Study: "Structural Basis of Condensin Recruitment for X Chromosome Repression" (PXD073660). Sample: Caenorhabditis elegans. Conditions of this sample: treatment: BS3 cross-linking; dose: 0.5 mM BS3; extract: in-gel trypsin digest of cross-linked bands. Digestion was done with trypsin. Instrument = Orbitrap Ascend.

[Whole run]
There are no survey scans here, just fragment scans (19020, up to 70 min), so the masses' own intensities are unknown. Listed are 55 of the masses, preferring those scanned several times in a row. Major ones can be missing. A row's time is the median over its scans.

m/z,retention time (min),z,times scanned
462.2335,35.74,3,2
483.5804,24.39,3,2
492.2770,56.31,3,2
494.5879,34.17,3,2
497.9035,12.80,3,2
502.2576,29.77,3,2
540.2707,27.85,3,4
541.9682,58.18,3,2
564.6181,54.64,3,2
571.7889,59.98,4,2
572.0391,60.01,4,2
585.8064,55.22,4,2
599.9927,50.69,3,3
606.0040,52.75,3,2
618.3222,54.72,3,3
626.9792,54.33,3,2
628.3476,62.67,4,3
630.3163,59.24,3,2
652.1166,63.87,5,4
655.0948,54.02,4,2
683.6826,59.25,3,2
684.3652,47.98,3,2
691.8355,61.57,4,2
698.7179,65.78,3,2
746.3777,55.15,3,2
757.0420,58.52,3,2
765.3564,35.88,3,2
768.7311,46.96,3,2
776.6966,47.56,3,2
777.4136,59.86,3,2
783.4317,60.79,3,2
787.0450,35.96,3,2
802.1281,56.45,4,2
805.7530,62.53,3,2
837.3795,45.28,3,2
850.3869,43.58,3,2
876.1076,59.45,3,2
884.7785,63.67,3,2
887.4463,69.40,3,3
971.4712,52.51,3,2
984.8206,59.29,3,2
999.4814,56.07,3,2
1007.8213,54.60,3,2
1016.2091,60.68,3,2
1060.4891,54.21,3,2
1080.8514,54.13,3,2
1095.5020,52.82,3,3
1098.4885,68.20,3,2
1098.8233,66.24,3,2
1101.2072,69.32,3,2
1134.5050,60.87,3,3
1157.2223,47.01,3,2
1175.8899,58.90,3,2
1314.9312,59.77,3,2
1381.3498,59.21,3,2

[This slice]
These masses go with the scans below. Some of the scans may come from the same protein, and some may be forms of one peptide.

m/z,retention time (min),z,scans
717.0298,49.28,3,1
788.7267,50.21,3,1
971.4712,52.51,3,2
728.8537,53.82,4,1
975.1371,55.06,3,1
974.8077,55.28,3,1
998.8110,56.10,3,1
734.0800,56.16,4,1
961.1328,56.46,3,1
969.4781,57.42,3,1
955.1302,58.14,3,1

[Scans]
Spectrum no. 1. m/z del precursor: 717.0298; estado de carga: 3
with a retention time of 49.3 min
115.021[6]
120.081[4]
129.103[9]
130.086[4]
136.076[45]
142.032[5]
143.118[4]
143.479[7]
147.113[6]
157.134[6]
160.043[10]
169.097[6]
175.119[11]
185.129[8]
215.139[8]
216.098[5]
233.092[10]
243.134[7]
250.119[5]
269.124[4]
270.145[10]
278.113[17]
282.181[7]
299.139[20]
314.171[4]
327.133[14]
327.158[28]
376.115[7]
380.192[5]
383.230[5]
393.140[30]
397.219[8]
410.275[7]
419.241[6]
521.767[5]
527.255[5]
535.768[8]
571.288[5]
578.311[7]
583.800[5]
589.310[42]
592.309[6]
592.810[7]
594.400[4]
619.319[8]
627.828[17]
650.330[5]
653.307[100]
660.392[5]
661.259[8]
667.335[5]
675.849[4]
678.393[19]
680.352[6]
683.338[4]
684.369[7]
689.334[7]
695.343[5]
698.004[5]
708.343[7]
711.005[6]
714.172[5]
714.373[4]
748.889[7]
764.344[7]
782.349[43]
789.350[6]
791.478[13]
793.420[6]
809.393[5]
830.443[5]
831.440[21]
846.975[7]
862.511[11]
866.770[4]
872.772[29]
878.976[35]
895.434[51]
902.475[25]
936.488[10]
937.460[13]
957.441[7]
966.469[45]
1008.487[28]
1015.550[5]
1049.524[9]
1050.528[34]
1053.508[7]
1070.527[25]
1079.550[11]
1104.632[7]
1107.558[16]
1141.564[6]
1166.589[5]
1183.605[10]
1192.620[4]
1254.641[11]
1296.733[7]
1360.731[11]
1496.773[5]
Best candidate: YNDPGNKPALIALEPM(+15.99)YAR
Estimated confidence: 0.98
Peak identities: y1 175.119 | y5 653.307 | y5(2+) 327.158 | y6 782.349 | y7 895.434 | y8 966.469 | y9 1079.550 | y12 1360.731 | y15(2+) 830.443 | y16(2+) 878.976 | y17(2+) 936.488 | b2 278.113 | b3 393.140 | b6 661.259 | b7 789.350 | b9 957.441 | b10 1070.527 | b10(2+) 535.768 | b11 1183.605 | b11(2+) 592.309 | b12 1254.641 | b12(2+) 627.828 | b13(2+) 684.369 | b14 1496.773 | b14(2+) 748.889 | y5-CH4SO 589.310 | y6-H2O 764.344 | y7-CH4SO 831.440 | y8-CH4SO 902.475 | y9-CH4SO 1015.550 | y12-CH4SO 1296.733 | y14-NH3(2+) 793.420 | y16-CH4SO(2+) 846.975 | b3-NH3 376.115 | b10-NH3 1053.508 | b10-NH3(2+) 527.255 | b11-NH3 1166.589 | b11-NH3(2+) 583.800 | b12-NH3(2+) 619.319 | b13-NH3(2+) 675.849 | a2 250.119 | int(AL-CO) 157.134 | int(PA) 169.097 | int(AL) 185.129 | int(LE-CO) 215.139 | int(LE) 243.134 | int(PGN) 269.124 | int(PAL) 282.181 | int(ALE) 314.171 | int(PGNK) 397.219 | int(KPAL) 410.275 | imm(Y) 136.076 | b11(2+) M+1 592.810

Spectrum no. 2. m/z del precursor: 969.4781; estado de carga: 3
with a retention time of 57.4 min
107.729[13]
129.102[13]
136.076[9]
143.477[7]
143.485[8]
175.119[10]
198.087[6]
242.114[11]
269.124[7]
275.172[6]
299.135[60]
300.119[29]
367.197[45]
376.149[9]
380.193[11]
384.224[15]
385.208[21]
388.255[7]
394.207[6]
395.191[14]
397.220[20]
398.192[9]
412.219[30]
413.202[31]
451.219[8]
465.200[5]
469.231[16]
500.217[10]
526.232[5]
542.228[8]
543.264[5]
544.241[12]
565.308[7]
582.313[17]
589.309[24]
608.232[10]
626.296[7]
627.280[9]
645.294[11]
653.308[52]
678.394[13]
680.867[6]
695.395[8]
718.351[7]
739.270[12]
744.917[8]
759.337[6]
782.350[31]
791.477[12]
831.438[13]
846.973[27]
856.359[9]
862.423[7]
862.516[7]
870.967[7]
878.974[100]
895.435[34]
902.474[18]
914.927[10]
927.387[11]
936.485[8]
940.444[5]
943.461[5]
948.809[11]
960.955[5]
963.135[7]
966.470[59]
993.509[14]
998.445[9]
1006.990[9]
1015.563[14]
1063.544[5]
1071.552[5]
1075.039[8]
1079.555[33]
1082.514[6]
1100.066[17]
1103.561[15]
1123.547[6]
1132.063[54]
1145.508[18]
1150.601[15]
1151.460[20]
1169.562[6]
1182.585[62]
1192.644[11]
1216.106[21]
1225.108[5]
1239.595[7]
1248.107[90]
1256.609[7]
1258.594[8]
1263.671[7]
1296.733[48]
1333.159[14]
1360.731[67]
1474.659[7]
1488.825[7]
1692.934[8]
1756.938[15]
Best candidate: (+26.02)-TNGIMTGGYNDPGNKPALIALEPM(+15.99)YAR
Estimated confidence: 0.40
Peak identities: y1 175.119 | y5 653.308 | y6 782.350 | y7 895.435 | y8 966.470 | y9 1079.555 | y10 1192.644 | y11 1263.671 | y12 1360.731 | y12(2+) 680.867 | y13 1488.825 | y13(2+) 744.917 | y16 1756.938 | y16(2+) 878.974 | y17(2+) 936.485 | y18(2+) 993.509 | y19(2+) 1075.039 | y20(2+) 1103.561 | y21(2+) 1132.063 | y22(2+) 1182.585 | y23(2+) 1248.107 | y25(2+) 1333.159 | b2 242.114 | b3 299.135 | b4 412.219 | b5 543.264 | y5-CH4SO 589.309 | y6-CH4SO 718.351 | y7-CH4SO 831.438 | y8-CH4SO 902.474 | y9-CH4SO 1015.563 | y12-CH4SO 1296.733 | y16-CH4SO 1692.934 | y16-CH4SO(2+) 846.973 | y20-CH4SO(2+) 1071.552 | y21-CH4SO(2+) 1100.066 | y21-NH3(2+) 1123.547 | y23-CH4SO(2+) 1216.106 | y23-NH3(2+) 1239.595 | b4-H2O 394.207 | b4-NH3 395.191 | b5-NH3 526.232 | b6-H2O 626.296 | b6-NH3 627.280 | a4 384.224 | int(PGN) 269.124 | int(PGNK) 397.220 | int(PGNKPA) 565.308 | imm(Y) 136.076

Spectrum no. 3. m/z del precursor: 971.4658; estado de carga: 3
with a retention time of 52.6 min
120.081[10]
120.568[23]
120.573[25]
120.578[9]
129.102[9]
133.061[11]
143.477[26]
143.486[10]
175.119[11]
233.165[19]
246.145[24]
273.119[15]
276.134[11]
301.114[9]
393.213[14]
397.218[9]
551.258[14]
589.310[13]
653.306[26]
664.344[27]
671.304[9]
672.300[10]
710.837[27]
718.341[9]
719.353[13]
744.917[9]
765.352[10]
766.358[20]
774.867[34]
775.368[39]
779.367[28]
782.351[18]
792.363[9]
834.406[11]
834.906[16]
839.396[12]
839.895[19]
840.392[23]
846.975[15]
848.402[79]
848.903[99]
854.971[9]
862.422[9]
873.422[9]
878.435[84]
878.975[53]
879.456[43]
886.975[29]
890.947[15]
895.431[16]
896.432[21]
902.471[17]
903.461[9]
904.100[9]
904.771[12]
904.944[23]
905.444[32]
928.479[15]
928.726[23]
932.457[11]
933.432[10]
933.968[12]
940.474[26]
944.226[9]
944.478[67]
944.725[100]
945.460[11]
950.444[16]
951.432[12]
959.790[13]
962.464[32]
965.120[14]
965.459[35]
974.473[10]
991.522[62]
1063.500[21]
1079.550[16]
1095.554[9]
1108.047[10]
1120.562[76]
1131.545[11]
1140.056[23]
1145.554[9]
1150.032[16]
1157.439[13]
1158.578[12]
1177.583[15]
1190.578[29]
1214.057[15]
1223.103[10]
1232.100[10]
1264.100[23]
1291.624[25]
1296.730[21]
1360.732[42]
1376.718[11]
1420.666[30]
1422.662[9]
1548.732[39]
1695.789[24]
Best candidate: no peptide assigned

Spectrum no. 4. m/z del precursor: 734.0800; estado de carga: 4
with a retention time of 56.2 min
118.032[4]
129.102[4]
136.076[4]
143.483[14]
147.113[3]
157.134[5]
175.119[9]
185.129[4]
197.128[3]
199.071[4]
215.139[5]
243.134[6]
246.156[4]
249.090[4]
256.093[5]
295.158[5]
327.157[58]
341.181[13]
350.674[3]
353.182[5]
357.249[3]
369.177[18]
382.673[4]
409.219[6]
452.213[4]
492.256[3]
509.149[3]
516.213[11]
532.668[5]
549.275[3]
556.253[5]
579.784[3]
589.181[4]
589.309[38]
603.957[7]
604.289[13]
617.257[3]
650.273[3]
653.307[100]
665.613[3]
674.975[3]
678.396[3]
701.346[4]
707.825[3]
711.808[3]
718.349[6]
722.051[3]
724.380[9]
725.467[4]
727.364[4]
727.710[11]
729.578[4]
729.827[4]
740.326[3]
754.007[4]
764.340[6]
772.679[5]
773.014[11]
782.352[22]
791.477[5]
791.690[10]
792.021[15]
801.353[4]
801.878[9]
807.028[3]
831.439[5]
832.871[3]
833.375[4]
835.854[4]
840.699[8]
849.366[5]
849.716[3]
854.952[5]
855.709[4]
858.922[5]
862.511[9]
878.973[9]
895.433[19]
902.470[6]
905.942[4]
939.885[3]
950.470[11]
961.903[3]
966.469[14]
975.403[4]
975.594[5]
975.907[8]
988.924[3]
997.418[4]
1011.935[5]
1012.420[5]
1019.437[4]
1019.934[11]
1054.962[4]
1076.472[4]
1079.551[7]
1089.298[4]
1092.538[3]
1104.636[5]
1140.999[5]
Best candidate: TNGIMTGGYNDPGNKPALIALEPM(+15.99)YAR, carrying an iron(III) ion in place of three protons (+52.911 Da) at an undetermined site
Estimated confidence: 0.40
Peak identities: y1 175.119 | y2 246.156 | y3 409.219 | y4 556.253 | y5 653.307 | y5(2+) 327.157 | y6 782.352 | y7 895.433 | y8 966.469 | y9 1079.551 | y16(2+) 878.973 | y21(3+) 772.679 | b22(2+) 1140.999 | y4-CH4SO 492.256 | y5-CH4SO 589.309 | y5-CH4SO(2+) 295.158 | y6-CH4SO 718.349 | y6-H2O 764.340 | y6-H2O(2+) 382.673 | y7-CH4SO 831.439 | y8-CH4SO 902.470 | b2-NH3 199.071 | b3-NH3 256.093 | b4-NH3 369.177 | b19-NH3(2+) 975.907 | p-H2O(4+) 729.578 | p-NH3(4+) 729.827 | int(AL-CO) 157.134 | int(AL) 185.129 | int(LE-CO) 215.139 | int(LE) 243.134 | imm(Y) 136.076 | y21(3+) M+1 773.014

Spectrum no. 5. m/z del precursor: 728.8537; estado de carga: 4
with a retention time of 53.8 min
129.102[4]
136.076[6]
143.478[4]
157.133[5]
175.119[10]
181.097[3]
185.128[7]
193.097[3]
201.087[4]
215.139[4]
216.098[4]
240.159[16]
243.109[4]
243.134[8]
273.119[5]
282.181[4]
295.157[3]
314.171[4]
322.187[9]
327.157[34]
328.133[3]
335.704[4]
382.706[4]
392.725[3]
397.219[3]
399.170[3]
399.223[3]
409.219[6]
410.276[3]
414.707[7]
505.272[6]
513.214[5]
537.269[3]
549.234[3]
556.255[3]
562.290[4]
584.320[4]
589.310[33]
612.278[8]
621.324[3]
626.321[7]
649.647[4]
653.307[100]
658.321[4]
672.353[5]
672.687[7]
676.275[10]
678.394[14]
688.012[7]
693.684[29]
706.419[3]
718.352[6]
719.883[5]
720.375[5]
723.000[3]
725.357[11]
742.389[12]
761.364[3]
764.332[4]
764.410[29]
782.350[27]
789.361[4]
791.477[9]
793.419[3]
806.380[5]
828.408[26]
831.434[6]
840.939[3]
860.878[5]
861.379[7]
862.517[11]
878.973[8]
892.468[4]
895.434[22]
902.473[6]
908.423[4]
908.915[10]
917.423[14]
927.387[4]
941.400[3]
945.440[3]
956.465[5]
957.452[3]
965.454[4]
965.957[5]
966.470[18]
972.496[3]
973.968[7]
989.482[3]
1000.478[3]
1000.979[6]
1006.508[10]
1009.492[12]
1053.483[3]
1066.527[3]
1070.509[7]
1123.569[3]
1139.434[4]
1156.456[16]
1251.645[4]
Against scan 1, this peptide measures about 763.32 Da heavier. Shared peaks include scan 1's y1, y5, y5(2+), y6, y7, y8 and y16(2+). Moved by the same mass, divided by the ion's charge: scan 1's b3 to 1156.456 (b11 here), b10(2+) to 917.423 (b18(2+) here), b11(2+) to 973.968 (b19(2+) here), b12(2+) to 1009.492 (b20(2+) here).
Best candidate: TNGIM(+31.99)TGGYNDPGNKPALIALEPM(+15.99)YAR
Estimated confidence: 0.85
Peak identities: y1 175.119 | y3 409.219 | y4 556.255 | y5 653.307 | y5(2+) 327.157 | y6 782.350 | y7 895.434 | y8 966.470 | y16(2+) 878.973 | b2 216.098 | b3 273.119 | b5 549.234 | b8 764.332 | b9 927.387 | b11 1156.456 | b17(2+) 860.878 | b18(2+) 917.423 | b19(2+) 973.968 | b20(2+) 1009.492 | y5-CH4SO 589.310 | y5-CH4SO(2+) 295.157 | y6-CH4SO 718.352 | y7-CH4SO 831.434 | y8-CH4SO 902.473 | y12-NH3(2+) 672.353 | y14-NH3(2+) 793.419 | y19-NH3(2+) 1066.527 | b11-NH3 1139.434 | b18-H2O(2+) 908.423 | b18-NH3(2+) 908.915 | b19-NH3(2+) 965.454 | b20-H2O(2+) 1000.478 | b20-NH3(2+) 1000.979 | int(AL-CO) 157.133 | int(AL) 185.128 | int(LE-CO) 215.139 | int(LE) 243.134 | int(PAL) 282.181 | int(ALE) 314.171 | int(PGNK) 397.219 | int(KPAL) 410.276 | imm(Y) 136.076 | b17(2+) M+1 861.379 | b19-NH3(2+) M+1 965.957

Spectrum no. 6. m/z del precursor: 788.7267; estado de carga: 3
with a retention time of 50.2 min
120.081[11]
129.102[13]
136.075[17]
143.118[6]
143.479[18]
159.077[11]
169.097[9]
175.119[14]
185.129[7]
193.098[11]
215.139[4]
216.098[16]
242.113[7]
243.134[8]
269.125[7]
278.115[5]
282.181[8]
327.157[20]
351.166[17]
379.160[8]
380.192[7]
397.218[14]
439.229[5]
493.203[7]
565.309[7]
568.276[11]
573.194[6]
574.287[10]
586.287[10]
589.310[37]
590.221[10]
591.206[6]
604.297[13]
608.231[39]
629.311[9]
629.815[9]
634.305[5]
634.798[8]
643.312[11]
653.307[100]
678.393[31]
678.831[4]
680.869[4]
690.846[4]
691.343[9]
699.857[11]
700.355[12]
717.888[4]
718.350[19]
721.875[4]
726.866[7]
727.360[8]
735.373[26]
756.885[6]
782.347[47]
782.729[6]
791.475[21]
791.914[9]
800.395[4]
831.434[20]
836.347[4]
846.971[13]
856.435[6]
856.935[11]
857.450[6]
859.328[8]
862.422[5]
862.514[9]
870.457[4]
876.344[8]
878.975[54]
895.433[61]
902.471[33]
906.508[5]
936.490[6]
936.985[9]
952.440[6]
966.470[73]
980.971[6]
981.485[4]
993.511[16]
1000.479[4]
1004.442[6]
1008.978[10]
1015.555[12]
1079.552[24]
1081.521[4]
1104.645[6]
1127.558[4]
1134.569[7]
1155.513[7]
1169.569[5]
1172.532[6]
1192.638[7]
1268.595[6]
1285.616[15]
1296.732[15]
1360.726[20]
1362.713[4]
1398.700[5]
Compared with scan 1, this peptide measures about 215.09 Da heavier. The peaks in common include scan 1's y5(2+), y6, y7, y8, y9, y12, y16(2+) and y17(2+). Shifted by that mass: that scan's b2 to 493.203 (b5 here), b3 to 608.231 (b6 here), b6 to 876.344 (b9 here), b7 to 1004.442 (b10 here), b9 to 1172.532 (b12 here).
Best candidate: TGGYNDPGNKPALIALEPM(+15.99)YAR
Estimated confidence: 0.98
Peak identities: y1 175.119 | y5 653.307 | y5(2+) 327.157 | y6 782.347 | y7 895.433 | y8 966.470 | y9 1079.552 | y10 1192.638 | y12 1360.726 | y12(2+) 680.869 | y16(2+) 878.975 | y17(2+) 936.490 | y18(2+) 993.511 | b2 159.077 | b3 216.098 | b4 379.160 | b5 493.203 | b6 608.231 | b9 876.344 | b10 1004.442 | b12 1172.532 | b13 1285.616 | b13(2+) 643.312 | b14 1398.700 | b14(2+) 699.857 | b15(2+) 735.373 | b16(2+) 791.914 | b17(2+) 856.435 | y5-CH4SO 589.310 | y6-CH4SO 718.350 | y7-CH4SO 831.434 | y8-CH4SO 902.471 | y9-CH4SO 1015.555 | y12-CH4SO 1296.732 | y16-CH4SO(2+) 846.971 | y16-NH3(2+) 870.457 | b6-H2O 590.221 | b6-NH3 591.206 | b9-NH3 859.328 | b12-NH3 1155.513 | b13-NH3 1268.595 | b13-H2O(2+) 634.305 | b13-NH3(2+) 634.798 | b14-H2O(2+) 690.846 | b14-NH3(2+) 691.343 | b15-NH3(2+) 726.866 | a4 351.166 | p-H2O(3+) 782.729 | int(PA) 169.097 | int(AL) 185.129 | int(LE-CO) 215.139 | int(LE) 243.134 | int(PGN) 269.125 | int(YN) 278.115 | int(PAL) 282.181 | int(PGNK) 397.218 | int(PGNKPA) 565.309 | imm(Y) 136.075 | b14(2+) M+1 700.355 | b17(2+) M+1 856.935 | y17(2+) M+1 936.985

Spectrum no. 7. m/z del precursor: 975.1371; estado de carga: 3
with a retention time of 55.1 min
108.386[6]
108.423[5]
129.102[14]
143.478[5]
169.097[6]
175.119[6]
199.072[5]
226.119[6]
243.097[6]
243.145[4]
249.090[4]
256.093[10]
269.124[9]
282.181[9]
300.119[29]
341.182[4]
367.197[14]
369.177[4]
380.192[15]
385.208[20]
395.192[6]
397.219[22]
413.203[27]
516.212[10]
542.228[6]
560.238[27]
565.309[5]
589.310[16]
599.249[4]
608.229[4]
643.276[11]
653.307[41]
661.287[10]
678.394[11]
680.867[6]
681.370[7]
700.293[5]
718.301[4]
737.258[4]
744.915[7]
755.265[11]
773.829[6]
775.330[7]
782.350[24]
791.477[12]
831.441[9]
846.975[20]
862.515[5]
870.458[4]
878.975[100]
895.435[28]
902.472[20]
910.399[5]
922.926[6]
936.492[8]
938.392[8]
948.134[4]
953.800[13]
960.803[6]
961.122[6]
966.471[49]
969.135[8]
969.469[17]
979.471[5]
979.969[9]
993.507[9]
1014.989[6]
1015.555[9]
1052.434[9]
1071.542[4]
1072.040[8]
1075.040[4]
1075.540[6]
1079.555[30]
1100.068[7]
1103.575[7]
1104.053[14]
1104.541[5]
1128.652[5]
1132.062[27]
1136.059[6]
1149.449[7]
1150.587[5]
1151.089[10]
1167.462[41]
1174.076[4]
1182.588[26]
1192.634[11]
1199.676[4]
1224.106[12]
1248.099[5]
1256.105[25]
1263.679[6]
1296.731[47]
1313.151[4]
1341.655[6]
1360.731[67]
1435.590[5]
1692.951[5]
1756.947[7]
Best candidate: none found

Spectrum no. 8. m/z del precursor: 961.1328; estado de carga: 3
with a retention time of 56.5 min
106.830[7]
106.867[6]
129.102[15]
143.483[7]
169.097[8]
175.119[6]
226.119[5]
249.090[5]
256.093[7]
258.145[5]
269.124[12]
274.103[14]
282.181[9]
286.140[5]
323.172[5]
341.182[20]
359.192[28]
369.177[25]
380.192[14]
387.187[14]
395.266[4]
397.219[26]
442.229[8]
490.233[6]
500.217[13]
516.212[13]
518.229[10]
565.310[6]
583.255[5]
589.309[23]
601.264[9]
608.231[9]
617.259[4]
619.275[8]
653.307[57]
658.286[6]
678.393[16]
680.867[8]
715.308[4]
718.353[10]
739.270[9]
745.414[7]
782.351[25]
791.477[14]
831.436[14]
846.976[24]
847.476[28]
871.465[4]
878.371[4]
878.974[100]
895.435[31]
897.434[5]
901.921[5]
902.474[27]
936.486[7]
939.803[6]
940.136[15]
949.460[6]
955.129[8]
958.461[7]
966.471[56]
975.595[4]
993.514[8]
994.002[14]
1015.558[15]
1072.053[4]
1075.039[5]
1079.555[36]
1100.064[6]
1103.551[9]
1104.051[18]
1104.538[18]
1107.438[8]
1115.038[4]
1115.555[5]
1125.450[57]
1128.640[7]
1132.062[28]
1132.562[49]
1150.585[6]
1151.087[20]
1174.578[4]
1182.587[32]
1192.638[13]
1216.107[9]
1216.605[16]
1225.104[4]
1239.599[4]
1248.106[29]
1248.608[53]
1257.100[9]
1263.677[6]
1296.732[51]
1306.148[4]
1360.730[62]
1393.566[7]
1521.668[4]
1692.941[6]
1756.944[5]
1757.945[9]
Against scan 5, the neutral mass is about 31.01 Da lighter. The peaks in common include that scan's y1, y5, y6, y7, y8 and y16(2+). Moved by the same mass, divided by the ion's charge: scan 5's b5 to 518.229, b11 to 1125.450, b18(2+) to 901.921, b19(2+) to 958.461.
Best candidate: TN(+0.98)GIMTGGYNDPGNKPALIALEPM(+15.99)YAR
Estimated confidence: 0.95
Peak identities: y1 175.119 | y5 653.307 | y6 782.351 | y7 895.435 | y8 966.471 | y9 1079.555 | y10 1192.638 | y11 1263.677 | y12 1360.730 | y12(2+) 680.867 | y16 1756.944 | y16(2+) 878.974 | y17(2+) 936.486 | y18(2+) 993.514 | y19(2+) 1075.039 | y20(2+) 1103.551 | y21(2+) 1132.062 | y22(2+) 1182.587 | y23(2+) 1248.106 | b3 274.103 | b4 387.187 | b5 518.229 | b6 619.275 | b11 1125.450 | b14 1393.566 | b15 1521.668 | b18(2+) 901.921 | b19(2+) 958.461 | b22(2+) 1115.038 | y5-CH4SO 589.309 | y6-CH4SO 718.353 | y7-CH4SO 831.436 | y8-CH4SO 902.474 | y9-CH4SO 1015.558 | y10-CH4SO 1128.640 | y12-CH4SO 1296.732 | y16-CH4SO 1692.941 | y16-CH4SO(2+) 846.976 | y21-CH4SO(2+) 1100.064 | y22-CH4SO(2+) 1150.585 | y23-CH4SO(2+) 1216.107 | y23-NH3(2+) 1239.599 | b3-H2O 256.093 | b4-H2O 369.177 | b5-H2O 500.217 | b6-H2O 601.264 | b7-H2O 658.286 | b8-H2O 715.308 | b9-H2O 878.371 | b11-H2O 1107.438 | a4 359.192 | a5 490.233 | p-CH4SO(3+) 939.803 | p-H2O(3+) 955.129 | int(PA) 169.097 | int(PGN) 269.124 | int(PAL) 282.181 | int(N(+0.98)GI) 286.140 | int(PALI) 395.266 | int(PGNK) 397.219 | int(PGNKPA) 565.310 | y16-CH4SO(2+) M+1 847.476 | p-CH4SO(3+) M+1 940.136 | y20(2+) M+1 1104.051 | y21(2+) M+1 1132.562 | y23-CH4SO(2+) M+1 1216.605 | y23(2+) M+1 1248.608 | y16 M+1 1757.945

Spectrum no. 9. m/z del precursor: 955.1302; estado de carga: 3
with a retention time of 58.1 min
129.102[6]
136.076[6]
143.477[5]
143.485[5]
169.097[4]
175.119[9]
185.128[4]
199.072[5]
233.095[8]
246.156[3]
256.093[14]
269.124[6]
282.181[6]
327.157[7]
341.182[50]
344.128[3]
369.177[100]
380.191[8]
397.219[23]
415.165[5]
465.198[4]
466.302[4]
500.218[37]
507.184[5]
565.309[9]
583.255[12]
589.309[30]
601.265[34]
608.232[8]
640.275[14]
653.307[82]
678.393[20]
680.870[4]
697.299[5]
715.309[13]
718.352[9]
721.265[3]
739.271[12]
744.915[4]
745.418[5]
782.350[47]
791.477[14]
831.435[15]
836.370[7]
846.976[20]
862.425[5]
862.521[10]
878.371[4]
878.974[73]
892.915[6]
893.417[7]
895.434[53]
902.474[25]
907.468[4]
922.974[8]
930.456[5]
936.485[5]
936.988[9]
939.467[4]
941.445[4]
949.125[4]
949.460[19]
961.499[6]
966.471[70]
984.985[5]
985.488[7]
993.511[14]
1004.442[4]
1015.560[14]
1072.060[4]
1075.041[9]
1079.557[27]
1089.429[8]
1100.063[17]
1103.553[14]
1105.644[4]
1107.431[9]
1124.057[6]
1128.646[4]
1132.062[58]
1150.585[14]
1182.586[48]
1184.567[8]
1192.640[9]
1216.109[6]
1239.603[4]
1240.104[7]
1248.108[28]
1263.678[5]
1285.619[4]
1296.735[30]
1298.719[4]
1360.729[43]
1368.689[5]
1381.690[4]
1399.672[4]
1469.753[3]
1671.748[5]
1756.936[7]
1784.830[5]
Compared with scan 8, this peptide measures about 18.01 Da lighter. Recurring here: that scan's y16(2+), y17(2+), y18(2+), y19(2+), y20(2+), y21(2+), y22(2+) and y23(2+). Shifted by that mass: that scan's b3 to 256.093, b4 to 369.177, b5 to 500.218, b6 to 601.265, b11 to 1107.431.
Best candidate: TN(-17.03)GIMTGGYNDPGNKPALIALEPM(+15.99)YAR
Estimated confidence: 0.70
Peak identities: y1 175.119 | y2 246.156 | y5 653.307 | y5(2+) 327.157 | y6 782.350 | y7 895.434 | y8 966.471 | y9 1079.557 | y10 1192.640 | y11 1263.678 | y12 1360.729 | y12(2+) 680.870 | y13(2+) 744.915 | y16 1756.936 | y16(2+) 878.974 | y17(2+) 936.485 | y18(2+) 993.511 | y19(2+) 1075.041 | y20(2+) 1103.553 | y21(2+) 1132.062 | y22(2+) 1182.586 | y23(2+) 1248.108 | b2 199.072 | b3 256.093 | b4 369.177 | b5 500.218 | b6 601.265 | b8 715.309 | b9 878.371 | b11 1107.431 | b17 1671.748 | b17(2+) 836.370 | b18 1784.830 | b18(2+) 892.915 | b19(2+) 949.460 | b20(2+) 984.985 | y5-CH4SO 589.309 | y6-CH4SO 718.352 | y7-CH4SO 831.435 | y8-CH4SO 902.474 | y9-CH4SO 1015.560 | y10-CH4SO 1128.646 | y12-CH4SO 1296.735 | y16-CH4SO(2+) 846.976 | y21-CH4SO(2+) 1100.063 | y22-CH4SO(2+) 1150.585 | y23-CH4SO(2+) 1216.109 | y23-NH3(2+) 1239.603 | b6-H2O 583.255 | b7-H2O 640.275 | b8-H2O 697.299 | b11-H2O 1089.429 | a4 341.182 | p-H2O(3+) 949.125 | int(PA) 169.097 | int(AL) 185.128 | int(MT) 233.095 | int(PGN) 269.124 | int(PAL) 282.181 | int(PGNK) 397.219 | int(PALIA) 466.302 | int(PGNKPA) 565.309 | imm(Y) 136.076 | y13(2+) M+1 745.418 | b18(2+) M+1 893.417 | y17(2+) M+1 936.988 | b20(2+) M+1 985.488 | y23-NH3(2+) M+1 1240.104

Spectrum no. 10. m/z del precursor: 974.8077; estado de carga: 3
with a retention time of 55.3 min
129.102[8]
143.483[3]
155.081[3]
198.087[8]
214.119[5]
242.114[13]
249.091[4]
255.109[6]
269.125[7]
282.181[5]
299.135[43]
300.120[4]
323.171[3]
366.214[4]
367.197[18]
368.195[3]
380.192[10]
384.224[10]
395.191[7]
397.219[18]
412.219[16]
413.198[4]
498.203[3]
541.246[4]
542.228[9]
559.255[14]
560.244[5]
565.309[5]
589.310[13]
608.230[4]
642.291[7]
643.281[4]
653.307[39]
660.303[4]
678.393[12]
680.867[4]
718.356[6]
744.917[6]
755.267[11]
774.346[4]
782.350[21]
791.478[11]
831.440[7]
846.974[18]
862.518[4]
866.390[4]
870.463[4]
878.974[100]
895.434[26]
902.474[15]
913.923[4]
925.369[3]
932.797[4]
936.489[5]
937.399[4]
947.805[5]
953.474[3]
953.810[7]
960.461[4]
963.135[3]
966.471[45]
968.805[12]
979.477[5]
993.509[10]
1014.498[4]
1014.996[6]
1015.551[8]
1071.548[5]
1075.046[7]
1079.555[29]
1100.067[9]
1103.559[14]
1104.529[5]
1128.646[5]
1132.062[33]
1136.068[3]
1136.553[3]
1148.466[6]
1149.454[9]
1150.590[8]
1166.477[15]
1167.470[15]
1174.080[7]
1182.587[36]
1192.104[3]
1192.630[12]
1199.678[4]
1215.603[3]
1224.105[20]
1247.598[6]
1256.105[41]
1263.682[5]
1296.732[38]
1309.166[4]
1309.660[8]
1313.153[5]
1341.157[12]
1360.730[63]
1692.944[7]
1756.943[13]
Best candidate: unknown

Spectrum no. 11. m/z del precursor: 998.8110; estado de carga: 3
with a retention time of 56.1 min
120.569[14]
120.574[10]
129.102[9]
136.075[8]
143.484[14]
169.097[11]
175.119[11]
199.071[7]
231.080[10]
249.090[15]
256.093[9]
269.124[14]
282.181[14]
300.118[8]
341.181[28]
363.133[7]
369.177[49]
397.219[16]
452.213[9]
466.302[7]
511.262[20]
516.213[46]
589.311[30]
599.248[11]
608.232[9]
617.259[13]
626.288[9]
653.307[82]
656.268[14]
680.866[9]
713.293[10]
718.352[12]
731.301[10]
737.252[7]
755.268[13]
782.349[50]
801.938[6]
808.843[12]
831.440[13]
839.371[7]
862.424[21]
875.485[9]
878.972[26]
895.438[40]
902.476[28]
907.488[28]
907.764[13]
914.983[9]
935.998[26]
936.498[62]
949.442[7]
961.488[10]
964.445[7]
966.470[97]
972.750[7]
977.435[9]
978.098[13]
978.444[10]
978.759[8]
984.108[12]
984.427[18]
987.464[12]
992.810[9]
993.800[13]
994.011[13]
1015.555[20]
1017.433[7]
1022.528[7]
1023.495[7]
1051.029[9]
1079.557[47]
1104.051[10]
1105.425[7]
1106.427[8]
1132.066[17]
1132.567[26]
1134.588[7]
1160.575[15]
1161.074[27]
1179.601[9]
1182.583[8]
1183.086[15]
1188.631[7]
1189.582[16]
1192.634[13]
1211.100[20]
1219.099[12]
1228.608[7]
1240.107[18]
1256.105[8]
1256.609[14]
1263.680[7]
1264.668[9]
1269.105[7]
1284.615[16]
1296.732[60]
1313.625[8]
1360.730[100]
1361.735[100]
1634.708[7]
Best candidate: TNGIMTGGYNDPGNK(+114.03)PALIALEPM(+15.99)YAR
Estimated confidence: 0.35
Peak identities: y1 175.119 | y5 653.307 | y6 782.349 | y7 895.438 | y8 966.470 | y9 1079.557 | y10 1192.634 | y11 1263.680 | y12 1360.730 | y12(2+) 680.866 | y13(2+) 801.938 | y16(2+) 935.998 | y19(2+) 1132.066 | y20(2+) 1160.575 | b15 1634.708 | y5-CH4SO 589.311 | y6-CH4SO 718.352 | y7-CH4SO 831.440 | y8-CH4SO 902.476 | y8-NH3 949.442 | y9-CH4SO 1015.555 | y12-CH4SO 1296.732 | b2-NH3 199.071 | b3-NH3 256.093 | b4-NH3 369.177 | b15-H2O(2+) 808.843 | b23-H2O(2+) 1211.100 | b24-H2O(2+) 1284.615 | p-H2O(3+) 992.810 | int(PGN) 269.124 | int(PAL) 282.181 | int(PALIA) 466.302 | imm(Y) 136.075 | y19(2+) M+1 1132.567 | y20(2+) M+1 1161.074 | y12 M+1 1361.735

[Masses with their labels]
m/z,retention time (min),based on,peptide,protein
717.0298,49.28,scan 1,YNDPGNKPALIALEPM(+15.99)YAR,mix-1
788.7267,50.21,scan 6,TGGYNDPGNKPALIALEPM(+15.99)YAR,mix-1
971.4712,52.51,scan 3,unlabelled,-
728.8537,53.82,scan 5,TNGIM(+31.99)TGGYNDPGNKPALIALEPM(+15.99)YAR,mix-1
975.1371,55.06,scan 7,unlabelled,-
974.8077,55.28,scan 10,unlabelled,-
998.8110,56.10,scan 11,TNGIMTGGYNDPGNK(+114.03)PALIALEPM(+15.99)YAR (only a guess),"mix-1, if the peptide is right"
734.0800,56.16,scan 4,TNGIMTGGYNDPGNKPALIALEPM(+15.99)YAR with an iron(III) ion in place of three protons (+52.911 Da) (unlocalised) (only a guess),"mix-1, if the peptide is right"
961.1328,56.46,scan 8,TN(+0.98)GIMTGGYNDPGNKPALIALEPM(+15.99)YAR,mix-1
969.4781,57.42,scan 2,(+26.02)-TNGIMTGGYNDPGNKPALIALEPM(+15.99)YAR (only a guess),"mix-1, if the peptide is right"
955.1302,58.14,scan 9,TN(-17.03)GIMTGGYNDPGNKPALIALEPM(+15.99)YAR (uncertain),"mix-1, if the peptide is right"

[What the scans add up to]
- Scans 1, 5, 6 and 8: 3 peptides of Mitotic chromosome and X-chromosome-associated protein mix-1 (mix-1, Q09591). These scans cover residues 673-699 of its 1244 residues. Scans 2, 4, 9 and 11 may belong here too.